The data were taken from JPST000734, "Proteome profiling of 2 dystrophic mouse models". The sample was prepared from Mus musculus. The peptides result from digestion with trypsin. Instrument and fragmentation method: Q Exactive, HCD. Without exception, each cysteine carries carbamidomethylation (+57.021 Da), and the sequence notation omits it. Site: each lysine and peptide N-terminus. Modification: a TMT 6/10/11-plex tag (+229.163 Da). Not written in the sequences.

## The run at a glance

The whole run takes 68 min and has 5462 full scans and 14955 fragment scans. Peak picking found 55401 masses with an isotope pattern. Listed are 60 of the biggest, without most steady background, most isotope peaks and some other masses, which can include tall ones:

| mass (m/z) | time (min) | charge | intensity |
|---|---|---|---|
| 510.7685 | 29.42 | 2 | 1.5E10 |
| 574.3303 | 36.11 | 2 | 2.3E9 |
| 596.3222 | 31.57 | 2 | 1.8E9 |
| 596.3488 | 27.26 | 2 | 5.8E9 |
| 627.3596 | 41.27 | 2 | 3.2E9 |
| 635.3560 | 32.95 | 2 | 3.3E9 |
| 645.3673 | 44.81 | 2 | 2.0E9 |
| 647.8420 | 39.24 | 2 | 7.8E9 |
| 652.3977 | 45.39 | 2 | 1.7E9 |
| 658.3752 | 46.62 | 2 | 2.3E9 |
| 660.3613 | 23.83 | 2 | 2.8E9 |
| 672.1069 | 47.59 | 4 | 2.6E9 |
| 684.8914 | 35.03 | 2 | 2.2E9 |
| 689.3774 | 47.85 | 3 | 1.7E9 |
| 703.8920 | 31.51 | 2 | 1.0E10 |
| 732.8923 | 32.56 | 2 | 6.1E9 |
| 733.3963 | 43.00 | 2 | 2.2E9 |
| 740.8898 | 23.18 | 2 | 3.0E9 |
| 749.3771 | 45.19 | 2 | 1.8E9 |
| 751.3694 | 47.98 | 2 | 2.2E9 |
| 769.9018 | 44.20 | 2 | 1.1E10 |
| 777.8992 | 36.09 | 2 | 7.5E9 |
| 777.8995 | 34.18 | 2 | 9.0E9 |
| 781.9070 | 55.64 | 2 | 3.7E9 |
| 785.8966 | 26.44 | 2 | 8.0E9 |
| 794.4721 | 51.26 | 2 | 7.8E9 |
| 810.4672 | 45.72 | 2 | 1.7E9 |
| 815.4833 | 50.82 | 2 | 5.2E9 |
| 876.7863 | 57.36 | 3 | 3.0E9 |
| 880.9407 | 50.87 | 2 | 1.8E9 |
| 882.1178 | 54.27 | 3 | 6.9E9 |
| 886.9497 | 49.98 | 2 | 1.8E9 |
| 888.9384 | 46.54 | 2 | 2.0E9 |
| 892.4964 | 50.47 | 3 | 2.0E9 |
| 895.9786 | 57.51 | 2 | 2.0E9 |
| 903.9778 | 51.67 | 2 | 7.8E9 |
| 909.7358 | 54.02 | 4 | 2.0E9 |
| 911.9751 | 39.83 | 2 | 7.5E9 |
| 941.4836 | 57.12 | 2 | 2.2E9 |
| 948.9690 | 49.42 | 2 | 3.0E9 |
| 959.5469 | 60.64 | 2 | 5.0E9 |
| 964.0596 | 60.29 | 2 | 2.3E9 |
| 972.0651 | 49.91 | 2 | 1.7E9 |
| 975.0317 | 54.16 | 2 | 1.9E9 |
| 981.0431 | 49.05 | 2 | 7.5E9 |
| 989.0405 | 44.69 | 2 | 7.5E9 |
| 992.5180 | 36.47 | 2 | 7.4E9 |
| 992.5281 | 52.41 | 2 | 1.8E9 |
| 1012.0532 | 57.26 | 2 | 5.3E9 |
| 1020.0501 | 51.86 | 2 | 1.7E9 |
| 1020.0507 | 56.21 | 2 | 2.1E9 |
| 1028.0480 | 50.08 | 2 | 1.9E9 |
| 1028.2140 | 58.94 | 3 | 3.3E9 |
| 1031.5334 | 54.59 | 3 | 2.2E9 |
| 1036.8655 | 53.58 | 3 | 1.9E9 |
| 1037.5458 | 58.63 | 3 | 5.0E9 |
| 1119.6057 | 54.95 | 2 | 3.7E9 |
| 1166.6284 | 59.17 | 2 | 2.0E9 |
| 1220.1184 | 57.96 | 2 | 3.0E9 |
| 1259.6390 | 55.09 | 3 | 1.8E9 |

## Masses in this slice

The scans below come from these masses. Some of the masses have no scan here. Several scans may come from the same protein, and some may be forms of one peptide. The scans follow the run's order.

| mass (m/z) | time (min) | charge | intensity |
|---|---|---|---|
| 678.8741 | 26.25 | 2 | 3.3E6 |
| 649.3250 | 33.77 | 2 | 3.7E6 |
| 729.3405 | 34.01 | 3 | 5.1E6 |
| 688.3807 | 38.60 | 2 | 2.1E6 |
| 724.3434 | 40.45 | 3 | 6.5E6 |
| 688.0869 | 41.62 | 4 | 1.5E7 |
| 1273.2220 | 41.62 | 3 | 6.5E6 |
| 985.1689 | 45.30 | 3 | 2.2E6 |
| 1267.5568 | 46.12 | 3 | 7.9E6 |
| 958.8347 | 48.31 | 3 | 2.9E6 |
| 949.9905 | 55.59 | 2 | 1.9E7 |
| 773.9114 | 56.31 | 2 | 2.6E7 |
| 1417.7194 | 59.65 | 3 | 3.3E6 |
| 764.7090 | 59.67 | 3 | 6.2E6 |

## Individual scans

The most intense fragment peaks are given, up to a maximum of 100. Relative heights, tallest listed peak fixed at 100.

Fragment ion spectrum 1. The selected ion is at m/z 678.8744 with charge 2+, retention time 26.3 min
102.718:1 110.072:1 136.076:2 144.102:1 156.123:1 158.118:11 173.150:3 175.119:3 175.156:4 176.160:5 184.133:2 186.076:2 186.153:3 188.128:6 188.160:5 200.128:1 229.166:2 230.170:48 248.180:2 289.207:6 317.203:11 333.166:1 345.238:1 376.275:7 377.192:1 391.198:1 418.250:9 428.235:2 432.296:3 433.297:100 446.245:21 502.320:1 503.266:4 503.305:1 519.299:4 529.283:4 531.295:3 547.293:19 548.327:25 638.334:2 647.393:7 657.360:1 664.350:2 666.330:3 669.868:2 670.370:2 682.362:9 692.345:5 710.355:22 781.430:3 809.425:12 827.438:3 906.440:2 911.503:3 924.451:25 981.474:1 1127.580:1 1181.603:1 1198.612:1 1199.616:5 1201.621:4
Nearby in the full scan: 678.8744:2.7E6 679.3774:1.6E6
Rank 1: SETYVN[+0.9840]GK
Reliability: 0.99
Peak annotations: 433.297 y2; 230.170 intact tag; 548.327 y3; 924.451 b6; 710.355 b4; 446.245 b2; 547.293 b3; 809.425 b5; 317.203 b1; 418.250 a2; 682.362 a4; 376.275 y1; 647.393 y4; 289.207 a1; 692.345 b4-H2O; 529.283 b3-H2O; 519.299 a3; 531.295 y3-NH3; 781.430 a5; 911.503 y6; 670.370 prec-H2O 2+ 13C; 428.235 b2-H2O; 906.440 b6-H2O; 136.076 immonium Y; 669.868 prec-H2O 2+; 981.474 b7

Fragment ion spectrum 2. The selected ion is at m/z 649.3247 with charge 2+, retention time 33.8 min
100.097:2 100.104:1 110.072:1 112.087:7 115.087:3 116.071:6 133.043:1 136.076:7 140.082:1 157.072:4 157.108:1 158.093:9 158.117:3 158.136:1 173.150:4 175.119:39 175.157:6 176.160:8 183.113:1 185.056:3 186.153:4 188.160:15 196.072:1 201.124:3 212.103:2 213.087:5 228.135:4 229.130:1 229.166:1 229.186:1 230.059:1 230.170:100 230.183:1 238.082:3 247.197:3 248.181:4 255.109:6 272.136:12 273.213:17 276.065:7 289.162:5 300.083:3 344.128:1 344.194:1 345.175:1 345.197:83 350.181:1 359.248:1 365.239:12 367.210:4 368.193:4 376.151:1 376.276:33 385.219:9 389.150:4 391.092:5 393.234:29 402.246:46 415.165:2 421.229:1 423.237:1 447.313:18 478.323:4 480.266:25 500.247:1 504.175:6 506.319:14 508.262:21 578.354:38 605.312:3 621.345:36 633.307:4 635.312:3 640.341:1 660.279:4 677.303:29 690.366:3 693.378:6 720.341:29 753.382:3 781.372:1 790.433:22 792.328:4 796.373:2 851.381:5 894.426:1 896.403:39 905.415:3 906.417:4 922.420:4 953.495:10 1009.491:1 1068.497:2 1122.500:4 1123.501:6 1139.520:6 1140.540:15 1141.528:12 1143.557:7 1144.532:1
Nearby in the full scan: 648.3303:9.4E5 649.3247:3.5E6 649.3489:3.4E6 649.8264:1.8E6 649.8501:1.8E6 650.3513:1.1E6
Rank 1: YIDCDLNR
Reliability: 0.99
Peak annotations: 230.170 intact tag; 402.246 y3; 175.119 y1; 896.403 b5; 621.345 b3; 677.303 y5; 393.234 b1; 506.319 b2; 272.136 y2-NH3; 365.239 a1; 158.093 y1-NH3; 385.219 y3-NH3; 112.087 immonium R-NH3; 136.076 immonium Y; 504.175 internal-IDCD; 391.092 internal-DCD; 289.162 y2; 660.279 y5-NH3; 792.328 y6; 478.323 a2; 389.150 internal-IDC; 906.417 y7 13C; 905.415 y7; 753.382 a4; 781.372 b4; 1009.491 b6; 157.108 y1-H2O; 133.043 immonium C(cam); 500.247 y4-NH3
Apparently also in the isolation window: DYPDMAK, 2+, precursor 649.35. Ions: 376.276 y1; 447.313 y2; 508.262 b2; 578.354 y3; 605.312 b3; 693.378 y4; 720.341 b4; 790.433 y5; 851.381 b5; 922.420 b6; 953.495 y6

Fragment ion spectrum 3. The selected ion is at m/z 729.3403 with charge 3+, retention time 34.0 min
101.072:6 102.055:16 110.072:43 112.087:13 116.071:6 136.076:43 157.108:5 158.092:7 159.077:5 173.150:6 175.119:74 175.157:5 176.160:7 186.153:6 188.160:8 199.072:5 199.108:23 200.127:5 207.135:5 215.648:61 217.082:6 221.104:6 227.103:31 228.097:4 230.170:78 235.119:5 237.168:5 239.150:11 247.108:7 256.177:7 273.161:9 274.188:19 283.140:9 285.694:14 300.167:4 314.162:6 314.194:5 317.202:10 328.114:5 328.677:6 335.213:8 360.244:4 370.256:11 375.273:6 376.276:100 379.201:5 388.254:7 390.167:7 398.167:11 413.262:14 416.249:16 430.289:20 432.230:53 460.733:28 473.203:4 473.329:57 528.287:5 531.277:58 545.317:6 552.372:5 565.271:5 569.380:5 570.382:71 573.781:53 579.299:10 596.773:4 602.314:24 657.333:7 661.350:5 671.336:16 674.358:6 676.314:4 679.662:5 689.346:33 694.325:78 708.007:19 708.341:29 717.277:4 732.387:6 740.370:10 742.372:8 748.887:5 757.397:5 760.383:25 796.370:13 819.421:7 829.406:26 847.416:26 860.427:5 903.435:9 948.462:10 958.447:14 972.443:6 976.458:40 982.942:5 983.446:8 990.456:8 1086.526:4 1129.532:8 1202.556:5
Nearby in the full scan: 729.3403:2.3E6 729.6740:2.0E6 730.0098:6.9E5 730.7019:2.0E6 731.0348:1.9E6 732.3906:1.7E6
Rank 1: WDASASEPEYM[+15.9949]EDVRR
Reliability: 0.99
Peak annotations: 230.170 intact tag; 175.119 y1; 215.648 y3 2+; 531.277 b2; 136.076 immonium Y; 976.458 b7; 689.346 b4; 708.341 prec-CH4SO 3+ 13C; 847.416 b6; 829.406 b6-H2O; 760.383 b5; 602.314 b3; 430.289 y3; 708.007 prec-CH4SO 3+; 671.336 b4-H2O; 102.055 immonium E; 416.249 b1; 958.447 b7-H2O; 413.262 y3-NH3; 112.087 immonium R-NH3; 948.462 a7; 273.161 y4 2+; 742.372 b5-H2O; 819.421 a6; 388.254 a1; 657.333 y5-NH3; 390.167 internal-PEY; 158.092 y1-NH3; 732.387 a5; 328.677 y5-H2O 2+; 674.358 y5; 545.317 y4; 314.194 y2-NH3; 528.287 y4-NH3; 157.108 y1-H2O; 661.350 a4; 207.135 y3-NH3 2+; 1202.556 b9; 757.397 y6-CH4SO; 596.773 y9-H2O 2+

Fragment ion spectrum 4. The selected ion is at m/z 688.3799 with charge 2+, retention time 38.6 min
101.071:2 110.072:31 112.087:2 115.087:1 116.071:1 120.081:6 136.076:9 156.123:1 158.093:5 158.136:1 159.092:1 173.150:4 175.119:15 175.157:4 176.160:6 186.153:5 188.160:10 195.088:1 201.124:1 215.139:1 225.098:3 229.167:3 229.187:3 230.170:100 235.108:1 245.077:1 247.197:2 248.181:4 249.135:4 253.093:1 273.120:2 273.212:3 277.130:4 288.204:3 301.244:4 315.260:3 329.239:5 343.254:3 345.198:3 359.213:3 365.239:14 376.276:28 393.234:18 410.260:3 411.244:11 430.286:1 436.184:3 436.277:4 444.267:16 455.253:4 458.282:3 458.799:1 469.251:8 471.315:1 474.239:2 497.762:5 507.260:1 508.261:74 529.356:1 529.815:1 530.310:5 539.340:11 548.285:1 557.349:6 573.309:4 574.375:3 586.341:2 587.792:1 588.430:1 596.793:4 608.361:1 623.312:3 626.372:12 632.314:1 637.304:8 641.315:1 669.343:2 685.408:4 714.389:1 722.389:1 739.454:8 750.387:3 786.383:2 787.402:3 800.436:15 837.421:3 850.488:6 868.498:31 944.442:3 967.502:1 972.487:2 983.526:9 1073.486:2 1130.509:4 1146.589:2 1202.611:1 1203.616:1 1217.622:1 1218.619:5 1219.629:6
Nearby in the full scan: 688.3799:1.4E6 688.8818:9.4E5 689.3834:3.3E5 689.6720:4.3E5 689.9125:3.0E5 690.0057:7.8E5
Rank 1: YN[+0.9840]ELSYK
Reliability: 0.99
Peak annotations: 230.170 intact tag; 508.261 b2; 868.498 y5; 376.276 y1; 393.234 b1; 365.239 a1; 626.372 y3; 539.340 y2; 136.076 immonium Y; 983.526 y6; 739.454 y4; 637.304 b3; 850.488 y5-H2O; 837.421 b5; 750.387 b4; 608.361 y3-H2O; 722.389 a4

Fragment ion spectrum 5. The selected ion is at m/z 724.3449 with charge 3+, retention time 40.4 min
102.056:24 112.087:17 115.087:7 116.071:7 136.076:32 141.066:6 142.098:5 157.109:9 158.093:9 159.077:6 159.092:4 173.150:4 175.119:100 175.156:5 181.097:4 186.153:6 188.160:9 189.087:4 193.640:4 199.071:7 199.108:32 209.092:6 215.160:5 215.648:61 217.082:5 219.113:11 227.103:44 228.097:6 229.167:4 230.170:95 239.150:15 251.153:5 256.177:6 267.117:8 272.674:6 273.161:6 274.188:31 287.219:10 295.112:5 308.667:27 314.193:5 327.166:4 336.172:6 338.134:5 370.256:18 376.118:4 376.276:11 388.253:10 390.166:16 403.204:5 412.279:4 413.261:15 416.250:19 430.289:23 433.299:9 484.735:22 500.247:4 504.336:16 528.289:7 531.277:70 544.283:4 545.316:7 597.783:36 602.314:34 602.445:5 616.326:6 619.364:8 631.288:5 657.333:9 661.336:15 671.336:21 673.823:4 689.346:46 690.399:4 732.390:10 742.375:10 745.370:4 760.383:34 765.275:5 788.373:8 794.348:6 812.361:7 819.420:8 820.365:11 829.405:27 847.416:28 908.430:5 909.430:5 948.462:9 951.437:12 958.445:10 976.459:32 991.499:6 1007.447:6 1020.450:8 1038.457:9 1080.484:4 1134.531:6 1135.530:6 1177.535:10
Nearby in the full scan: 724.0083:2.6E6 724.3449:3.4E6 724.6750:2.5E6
Rank 1: WDASASEPEYMEDVRR with an M+1 precursor
Reliability: 0.99
Peak annotations: 175.119 y1; 230.170 intact tag; 531.277 b2; 215.648 y3 2+; 689.346 b4; 227.103 internal-EP; 597.783 y9 2+; 760.383 b5; 602.314 b3; 136.076 immonium Y; 199.108 internal-EP-CO; 976.459 b7; 847.416 b6; 829.405 b6-H2O; 102.056 immonium E; 430.289 y3; 484.735 y7 2+; 671.336 b4-H2O; 416.250 b1; 112.087 immonium R-NH3; 390.166 internal-PEY; 413.261 y3-NH3; 951.437 y7-NH3; 958.445 b7-H2O; 742.375 b5-H2O; 1177.535 y9-NH3; 388.253 a1; 732.390 a5; 158.093 y1-NH3; 657.333 y5-NH3; 157.109 y1-H2O; 948.462 a7; 819.420 a6; 267.117 internal-YM-CO; 788.373 y6-NH3; 199.071 internal-SE-H2O; 528.289 y4-NH3; 545.316 y4; 256.177 internal-VR; 273.161 y4 2+; 141.066 internal-AS-H2O; 159.077 internal-AS; 209.092 internal-EP-H2O; 765.275 internal-PEYMED; 403.204 y6 2+; 314.193 y2-NH3; 295.112 internal-YM; 217.082 internal-SE; 159.092 immonium W; 1080.484 y8-NH3; 376.118 internal-MED; 412.279 y3-H2O; 500.247 internal-EDVR; 189.087 internal-SE-CO

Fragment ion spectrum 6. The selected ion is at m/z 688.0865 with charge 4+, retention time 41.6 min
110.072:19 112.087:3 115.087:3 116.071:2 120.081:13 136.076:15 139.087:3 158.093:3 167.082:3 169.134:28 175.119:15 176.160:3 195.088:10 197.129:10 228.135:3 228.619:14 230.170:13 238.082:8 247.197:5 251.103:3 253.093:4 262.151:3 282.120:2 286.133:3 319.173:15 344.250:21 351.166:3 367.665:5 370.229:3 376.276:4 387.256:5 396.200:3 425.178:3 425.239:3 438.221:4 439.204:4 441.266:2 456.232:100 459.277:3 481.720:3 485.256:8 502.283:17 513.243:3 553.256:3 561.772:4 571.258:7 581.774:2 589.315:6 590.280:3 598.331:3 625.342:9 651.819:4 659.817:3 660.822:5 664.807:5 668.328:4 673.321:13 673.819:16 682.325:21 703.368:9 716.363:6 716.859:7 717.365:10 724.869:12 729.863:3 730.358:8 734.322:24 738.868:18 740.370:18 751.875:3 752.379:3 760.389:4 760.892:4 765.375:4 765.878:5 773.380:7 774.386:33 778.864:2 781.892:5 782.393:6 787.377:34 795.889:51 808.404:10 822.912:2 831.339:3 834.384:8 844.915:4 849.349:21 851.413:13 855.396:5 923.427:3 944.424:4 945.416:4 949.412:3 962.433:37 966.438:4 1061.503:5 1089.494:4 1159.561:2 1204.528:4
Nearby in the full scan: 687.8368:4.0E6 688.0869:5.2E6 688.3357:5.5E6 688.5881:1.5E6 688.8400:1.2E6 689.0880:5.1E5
Rank 1: RDSFDDRGPSLN[+0.9840]PVLDYDHGSR with an M+1 precursor
Reliability: 0.90
Peak annotations: 456.232 y4; 795.889 b12 2+; 962.433 y8; 787.377 b12-NH3 2+; 169.134 internal-PV-CO; 734.322 y6; 849.349 y7; 110.072 immonium H; 673.819 b10-NH3 2+ 13C; 319.173 y3; 175.119 y1; 136.076 immonium Y; 228.619 y4 2+; 120.081 immonium F; 230.170 intact tag; 673.321 b10-NH3 2+; 195.088 internal-HG; 197.129 internal-PV; 730.358 b11-NH3 2+ 13C; 571.258 y5; 367.665 y6 2+; 1061.503 y9; 439.204 y4-NH3; 438.221 y4-H2O; 944.424 y8-H2O; 253.093 internal-DH; 158.093 y1-NH3; 425.178 y7 2+; 729.863 b11-NH3 2+; 425.239 internal-LN[+0.9840]PV; 286.133 y5 2+; 481.720 y8 2+; 112.087 immonium R-NH3; 831.339 y7-H2O; 262.151 y2; 282.120 internal-HGS

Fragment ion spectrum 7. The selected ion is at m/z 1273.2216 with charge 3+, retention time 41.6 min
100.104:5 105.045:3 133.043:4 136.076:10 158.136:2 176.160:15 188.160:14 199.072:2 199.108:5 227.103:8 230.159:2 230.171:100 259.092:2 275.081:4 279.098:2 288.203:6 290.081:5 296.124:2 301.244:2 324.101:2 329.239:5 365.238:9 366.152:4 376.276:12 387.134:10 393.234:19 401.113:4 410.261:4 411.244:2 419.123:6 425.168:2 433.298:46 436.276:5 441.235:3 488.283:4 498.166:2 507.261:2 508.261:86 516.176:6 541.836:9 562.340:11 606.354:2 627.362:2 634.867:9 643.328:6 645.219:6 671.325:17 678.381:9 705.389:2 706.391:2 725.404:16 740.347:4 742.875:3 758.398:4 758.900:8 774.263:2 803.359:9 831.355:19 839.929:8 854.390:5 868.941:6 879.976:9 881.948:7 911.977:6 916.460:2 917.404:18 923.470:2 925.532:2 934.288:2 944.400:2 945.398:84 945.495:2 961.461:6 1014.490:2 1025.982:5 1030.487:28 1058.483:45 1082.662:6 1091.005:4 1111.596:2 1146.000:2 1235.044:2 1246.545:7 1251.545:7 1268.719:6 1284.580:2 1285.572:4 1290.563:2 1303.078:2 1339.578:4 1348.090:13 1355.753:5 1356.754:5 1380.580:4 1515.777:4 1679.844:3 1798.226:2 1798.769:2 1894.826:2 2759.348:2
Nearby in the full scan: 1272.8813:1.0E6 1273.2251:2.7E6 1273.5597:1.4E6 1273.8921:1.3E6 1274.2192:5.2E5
Rank 1: YDYCNIPECEEECM[+15.9949]YCSGEKYEGK with an M+1 precursor
Reliability: 0.98
Peak annotations: 230.171 intact tag; 508.261 b2; 945.398 b5; 433.298 y2; 1058.483 b6; 1030.487 a6; 393.234 b1; 831.355 b4; 917.404 a5; 671.325 b3; 725.404 y4; 376.276 y1; 562.340 y3; 387.134 internal-PEC; 136.076 immonium Y; 803.359 a4; 634.867 y7 2+; 678.381 y8 2+; 365.238 a1; 541.836 y5 2+; 839.929 y10 2+; 227.103 internal-PE; 758.900 y9 2+ 13C; 1268.719 y7; 645.219 internal-PECEE; 516.176 internal-PECE; 643.328 a3; 1082.662 y5; 419.123 internal-ECE; 199.108 internal-PE-CO; 290.081 internal-EC; 1356.754 y8 13C; 1355.753 y8; 1515.777 y9; 401.113 internal-ECE-H2O; 275.081 internal-CN; 1285.572 b8 13C; 758.398 y9 2+; 133.043 immonium C(cam); 1284.580 b8; 774.263 internal-PECEEE; 324.101 internal-YC; 606.354 y6 2+; 259.092 internal-EE; 279.098 internal-DY

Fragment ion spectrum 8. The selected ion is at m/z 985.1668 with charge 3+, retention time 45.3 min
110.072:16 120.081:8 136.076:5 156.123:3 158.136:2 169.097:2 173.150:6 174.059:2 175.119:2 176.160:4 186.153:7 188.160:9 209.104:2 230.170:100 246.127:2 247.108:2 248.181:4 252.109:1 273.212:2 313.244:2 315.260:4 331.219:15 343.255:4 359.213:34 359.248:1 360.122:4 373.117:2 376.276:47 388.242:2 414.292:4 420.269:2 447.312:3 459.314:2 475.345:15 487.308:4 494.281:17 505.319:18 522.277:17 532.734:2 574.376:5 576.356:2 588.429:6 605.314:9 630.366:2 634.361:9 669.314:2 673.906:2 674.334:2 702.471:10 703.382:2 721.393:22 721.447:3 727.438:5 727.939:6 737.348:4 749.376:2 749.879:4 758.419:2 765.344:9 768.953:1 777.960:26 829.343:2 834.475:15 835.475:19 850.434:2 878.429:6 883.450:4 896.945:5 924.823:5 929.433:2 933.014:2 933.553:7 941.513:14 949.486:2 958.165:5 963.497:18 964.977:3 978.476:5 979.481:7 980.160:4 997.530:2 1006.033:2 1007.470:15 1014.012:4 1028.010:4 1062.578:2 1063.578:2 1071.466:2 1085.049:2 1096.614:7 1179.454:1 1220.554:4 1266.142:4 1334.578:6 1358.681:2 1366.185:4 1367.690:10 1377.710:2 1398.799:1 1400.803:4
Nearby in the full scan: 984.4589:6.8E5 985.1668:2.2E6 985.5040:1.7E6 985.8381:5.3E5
Rank 1: EYM[+15.9949]CIEPDDTKYVISEEK with an M+1 precursor
Reliability: 0.99
Peak annotations: 230.170 intact tag; 376.276 y1; 359.213 b1; 777.960 y9 2+; 721.393 y4; 835.475 y10 2+; 963.497 prec-CH4SO 3+; 505.319 y2; 522.277 b2; 494.281 a2; 1007.470 b6-CH4SO; 331.219 a1; 834.475 y5; 941.513 y12 2+; 605.314 b3-CH4SO; 765.344 b4-CH4SO; 634.361 y3; 933.553 y6; 1096.614 y7; 1334.578 b9-CH4SO; 878.429 b5-CH4SO; 727.939 y8 2+ 13C; 727.438 y8 2+; 136.076 immonium Y; 487.308 y2-H2O; 721.447 internal-TKYV; 829.343 b4; 459.314 internal-TK; 669.314 b3; 1062.578 y14 2+; 949.486 internal-PDDTKY; 997.530 y13-NH3 2+; 1006.033 y13 2+; 703.382 y4-H2O; 1071.466 b6; 359.248 y1-NH3; 768.953 y9-H2O 2+

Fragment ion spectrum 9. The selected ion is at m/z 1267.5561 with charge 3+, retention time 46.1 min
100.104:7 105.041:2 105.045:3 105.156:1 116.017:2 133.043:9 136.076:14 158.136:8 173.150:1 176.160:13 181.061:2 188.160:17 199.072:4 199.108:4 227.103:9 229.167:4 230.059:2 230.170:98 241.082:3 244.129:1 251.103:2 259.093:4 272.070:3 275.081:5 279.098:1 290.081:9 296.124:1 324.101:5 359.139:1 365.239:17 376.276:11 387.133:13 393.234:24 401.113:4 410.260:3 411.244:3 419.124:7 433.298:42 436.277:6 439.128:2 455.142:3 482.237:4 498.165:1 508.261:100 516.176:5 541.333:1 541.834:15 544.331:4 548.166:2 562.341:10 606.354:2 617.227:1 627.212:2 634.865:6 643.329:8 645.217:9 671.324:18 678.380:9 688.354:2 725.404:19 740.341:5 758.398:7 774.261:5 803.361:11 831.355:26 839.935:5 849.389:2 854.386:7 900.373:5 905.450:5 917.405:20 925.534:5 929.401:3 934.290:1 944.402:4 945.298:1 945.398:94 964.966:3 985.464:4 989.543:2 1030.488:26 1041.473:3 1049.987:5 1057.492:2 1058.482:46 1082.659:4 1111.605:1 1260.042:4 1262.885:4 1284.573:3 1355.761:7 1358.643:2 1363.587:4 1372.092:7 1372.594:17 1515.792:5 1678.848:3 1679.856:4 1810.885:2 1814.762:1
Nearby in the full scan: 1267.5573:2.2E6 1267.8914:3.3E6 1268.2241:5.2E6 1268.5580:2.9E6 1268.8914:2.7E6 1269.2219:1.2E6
Rank 1: YDYCNIPECEEECMYCSGEKYEGK
Reliability: 0.99
Peak annotations: 508.261 b2; 230.170 intact tag; 945.398 b5; 1058.482 b6; 433.298 y2; 831.355 b4; 1030.488 a6; 393.234 b1; 917.405 a5; 725.404 y4; 671.324 b3; 1372.594 y18 2+ 13C; 365.239 a1; 541.834 y5 2+; 136.076 immonium Y; 387.133 internal-PEC; 376.276 y1; 803.361 a4; 562.341 y3; 678.380 y8 2+; 290.081 internal-EC; 227.103 internal-PE; 645.217 internal-PECEE; 133.043 immonium C(cam); 643.329 a3; 419.124 internal-ECE; 1355.761 y8; 1372.092 y18 2+; 758.398 y9 2+; 634.865 y7 2+; 516.176 internal-PECE; 839.935 y10 2+; 1515.792 y9; 275.081 internal-CN; 1049.987 y13 2+; 324.101 internal-YC; 905.450 y11 2+; 774.261 internal-PECEEE; 199.108 internal-PE-CO; 401.113 internal-ECE-H2O; 1082.659 y5; 985.464 y12 2+; 1363.587 y18-NH3 2+; 1679.856 y10 13C; 259.093 internal-EE; 544.331 y3-H2O; 241.082 internal-EE-H2O; 1284.573 b8; 272.070 internal-EC-H2O; 455.142 internal-CMY; 1678.848 y10; 606.354 y6 2+; 251.103 internal-DY-CO; 439.128 internal-DYC; 548.166 internal-ECEE; 279.098 internal-DY

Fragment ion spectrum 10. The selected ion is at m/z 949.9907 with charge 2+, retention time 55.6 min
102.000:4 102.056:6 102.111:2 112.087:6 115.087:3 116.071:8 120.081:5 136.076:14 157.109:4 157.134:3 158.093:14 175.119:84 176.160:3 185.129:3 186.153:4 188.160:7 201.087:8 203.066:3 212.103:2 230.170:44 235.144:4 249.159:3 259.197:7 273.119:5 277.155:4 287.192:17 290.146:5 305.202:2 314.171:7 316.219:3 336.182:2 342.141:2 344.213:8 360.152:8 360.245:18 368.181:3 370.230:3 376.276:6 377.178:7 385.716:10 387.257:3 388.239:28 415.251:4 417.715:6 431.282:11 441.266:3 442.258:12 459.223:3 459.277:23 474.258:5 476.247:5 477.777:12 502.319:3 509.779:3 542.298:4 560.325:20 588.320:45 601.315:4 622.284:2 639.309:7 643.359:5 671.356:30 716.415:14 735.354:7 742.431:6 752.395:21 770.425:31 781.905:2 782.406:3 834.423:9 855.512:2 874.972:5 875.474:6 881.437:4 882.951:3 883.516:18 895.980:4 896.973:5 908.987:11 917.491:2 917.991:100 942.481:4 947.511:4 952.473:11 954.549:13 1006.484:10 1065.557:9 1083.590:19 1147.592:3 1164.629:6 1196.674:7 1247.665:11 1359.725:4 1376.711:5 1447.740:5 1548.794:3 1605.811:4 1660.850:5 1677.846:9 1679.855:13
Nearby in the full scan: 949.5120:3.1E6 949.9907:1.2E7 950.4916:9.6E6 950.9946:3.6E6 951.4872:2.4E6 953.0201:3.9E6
Rank 1: GTAEM[+15.9949]VLAELYVSDR
Reliability: 0.99
Peak annotations: 917.991 prec-CH4SO 2+; 175.119 y1; 588.320 b4; 230.170 intact tag; 770.425 b6-CH4SO; 671.356 b5-CH4SO; 388.239 b2; 459.277 b3; 752.395 y6; 560.325 a4; 1083.590 b9-CH4SO; 360.245 a2; 287.192 b1; 136.076 immonium Y; 158.093 y1-NH3; 954.549 b8-CH4SO; 1247.665 y11-CH4SO; 952.473 y8; 431.282 a3; 834.423 b6; 1065.557 y9; 360.152 y3-NH3; 1196.674 b10-CH4SO; 377.178 y3; 314.171 internal-LAE; 259.197 a1; 735.354 b5; 639.309 y5; 102.056 immonium E; 112.087 immonium R-NH3; 1164.629 y10; 476.247 y4; 1447.740 y13-CH4SO; 1376.711 y12-CH4SO; 273.119 y2-NH3; 290.146 y2; 157.109 y1-H2O; 881.437 y7; 947.511 b7; 459.223 y4-NH3; 1147.592 b9; 441.266 b3-H2O; 1548.794 y14-CH4SO; 370.230 b2-H2O; 622.284 y5-NH3

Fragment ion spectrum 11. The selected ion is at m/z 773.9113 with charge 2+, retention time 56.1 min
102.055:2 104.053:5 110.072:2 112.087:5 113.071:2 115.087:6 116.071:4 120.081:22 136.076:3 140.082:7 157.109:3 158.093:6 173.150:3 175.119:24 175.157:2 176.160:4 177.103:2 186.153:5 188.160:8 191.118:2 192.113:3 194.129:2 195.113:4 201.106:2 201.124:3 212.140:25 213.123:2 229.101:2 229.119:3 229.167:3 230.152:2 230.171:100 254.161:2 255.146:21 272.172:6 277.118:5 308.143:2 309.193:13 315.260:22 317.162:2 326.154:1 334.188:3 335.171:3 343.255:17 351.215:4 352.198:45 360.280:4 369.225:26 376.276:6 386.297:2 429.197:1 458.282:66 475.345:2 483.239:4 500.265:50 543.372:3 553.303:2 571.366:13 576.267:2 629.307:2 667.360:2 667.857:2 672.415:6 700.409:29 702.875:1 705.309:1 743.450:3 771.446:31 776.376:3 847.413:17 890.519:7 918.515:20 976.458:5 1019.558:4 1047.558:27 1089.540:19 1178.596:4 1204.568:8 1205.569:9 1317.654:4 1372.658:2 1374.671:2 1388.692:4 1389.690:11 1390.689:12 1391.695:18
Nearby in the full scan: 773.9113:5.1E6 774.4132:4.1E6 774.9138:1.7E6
Rank 1: IDLEAFEMPPR
Reliability: 0.99
Peak annotations: 230.171 intact tag; 458.282 b2; 500.265 y4; 352.198 y3-NH3; 771.446 b5; 700.409 b4; 1047.558 b7; 369.225 y3; 175.119 y1; 120.081 immonium F; 315.260 a1; 255.146 y2-NH3; 918.515 b6; 1089.540 y9; 847.413 y7; 343.255 b1; 571.366 b3; 1205.569 y10 13C; 1204.568 y10; 890.519 a6; 272.172 y2; 672.415 a4; 158.093 y1-NH3; 277.118 internal-FE; 104.053 immonium M; 112.087 immonium R-NH3; 976.458 y8; 195.113 internal-PP; 351.215 y3-H2O; 1019.558 a7; 1178.596 b8; 483.239 y4-NH3; 157.109 y1-H2O; 229.119 internal-DL; 743.450 a5; 776.376 y6; 543.372 a3; 201.124 internal-DL-CO; 102.055 immonium E; 629.307 y5; 201.106 internal-MP-CO; 229.101 internal-MP; 254.161 y2-H2O; 326.154 internal-MPP; 429.197 internal-DLEA

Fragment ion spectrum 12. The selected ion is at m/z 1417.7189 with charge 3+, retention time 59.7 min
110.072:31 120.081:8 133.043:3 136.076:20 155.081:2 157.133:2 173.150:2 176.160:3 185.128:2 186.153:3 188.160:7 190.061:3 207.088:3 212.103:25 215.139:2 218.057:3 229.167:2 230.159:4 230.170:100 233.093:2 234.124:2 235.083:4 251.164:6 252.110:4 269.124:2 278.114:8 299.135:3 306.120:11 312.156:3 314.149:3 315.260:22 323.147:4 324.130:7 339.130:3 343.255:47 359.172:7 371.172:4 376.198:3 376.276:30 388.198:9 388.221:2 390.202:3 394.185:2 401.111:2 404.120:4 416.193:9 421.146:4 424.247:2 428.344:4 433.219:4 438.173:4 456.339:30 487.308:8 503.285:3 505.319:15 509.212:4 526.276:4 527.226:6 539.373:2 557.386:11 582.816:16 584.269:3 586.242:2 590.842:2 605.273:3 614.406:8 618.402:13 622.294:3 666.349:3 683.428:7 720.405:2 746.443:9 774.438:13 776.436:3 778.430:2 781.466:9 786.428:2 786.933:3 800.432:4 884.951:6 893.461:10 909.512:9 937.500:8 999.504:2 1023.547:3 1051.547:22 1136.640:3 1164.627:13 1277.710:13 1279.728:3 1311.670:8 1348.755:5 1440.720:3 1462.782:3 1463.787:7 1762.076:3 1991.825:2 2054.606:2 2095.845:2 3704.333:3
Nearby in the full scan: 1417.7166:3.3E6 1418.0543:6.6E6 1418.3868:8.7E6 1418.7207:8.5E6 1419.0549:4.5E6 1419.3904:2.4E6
Rank 1: LITGCYNILANHADPNSGLDESILEECLQYLEK
Reliability: 0.99
Peak annotations: 230.170 intact tag; 343.255 b1; 110.072 immonium H; 376.276 y1; 456.339 b2; 212.103 internal-PN; 1051.547 b7; 315.260 a1; 136.076 immonium Y; 582.816 y7-H2O 2+; 505.319 y2; 774.438 b5; 1277.710 b9; 618.402 y3; 1164.627 b8; 557.386 b3; 893.461 b14 2+; 781.466 y4; 909.512 a6; 746.443 a5; 614.406 b4; 1311.670 y8; 278.114 internal-YN; 487.308 y2-H2O; 937.500 b6; 324.130 internal-HAD; 884.951 b14-NH3 2+; 1348.755 b10; 438.173 internal-NHAD; 428.344 a2; 323.147 internal-ANH; 800.432 b12 2+; 252.110 internal-NH; 1440.720 y9; 133.043 immonium C(cam); 299.135 internal-PNS; 1023.547 a7; 584.269 internal-PNSGLD; 1462.782 b11; 1136.640 a8; 539.373 b3-H2O; 999.504 y14 2+; 215.139 internal-IT; 185.128 internal-LA; 394.185 internal-ANHA; 157.133 internal-LA-CO

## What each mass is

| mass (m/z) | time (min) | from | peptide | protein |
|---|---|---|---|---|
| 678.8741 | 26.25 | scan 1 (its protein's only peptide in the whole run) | SETYVN[+0.9840]GK | Kif1b (rests on one peptide) |
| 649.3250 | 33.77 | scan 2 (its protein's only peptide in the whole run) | YIDCDLNR | Aspa (rests on one peptide) |
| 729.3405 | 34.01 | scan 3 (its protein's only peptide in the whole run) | WDASASEPEYM[+15.9949]EDVRR | Mfn1 (rests on one peptide) |
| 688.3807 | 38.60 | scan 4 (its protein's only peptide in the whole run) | YN[+0.9840]ELSYK | Cops4 (rests on one peptide) |
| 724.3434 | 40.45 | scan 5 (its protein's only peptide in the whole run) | WDASASEPEYMEDVRR with an M+1 precursor | Mfn1 (rests on one peptide) |
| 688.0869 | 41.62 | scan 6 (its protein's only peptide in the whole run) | RDSFDDRGPSLN[+0.9840]PVLDYDHGSR with an M+1 precursor | Matr3 (rests on one peptide) |
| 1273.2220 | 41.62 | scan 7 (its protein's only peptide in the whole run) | YDYCNIPECEEECM[+15.9949]YCSGEKYEGK with an M+1 precursor | Plg (rests on one peptide) |
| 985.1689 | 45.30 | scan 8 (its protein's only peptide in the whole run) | EYM[+15.9949]CIEPDDTKYVISEEK with an M+1 precursor | Ttn (or a close relative) (rests on one peptide) |
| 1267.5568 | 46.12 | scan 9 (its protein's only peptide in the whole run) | YDYCNIPECEEECMYCSGEKYEGK | Plg (rests on one peptide) |
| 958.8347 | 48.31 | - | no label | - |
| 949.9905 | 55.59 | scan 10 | GTAEM[+15.9949]VLAELYVSDR | Nars1 |
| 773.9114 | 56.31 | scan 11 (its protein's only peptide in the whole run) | IDLEAFEMPPR | Ttn (or a close relative) (rests on one peptide) |
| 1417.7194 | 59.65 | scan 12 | LITGCYNILANHADPNSGLDESILEECLQYLEK | Ubr4 |
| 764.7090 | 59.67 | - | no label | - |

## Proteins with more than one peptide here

- Scans 8 and 11: 2 peptides of Isoform 3 of Titin (Ttn, A2ASS6-3). These scans cover residues 5275-5285 and 5320-5337 of its 5508 residues. Each could also come from a close relative.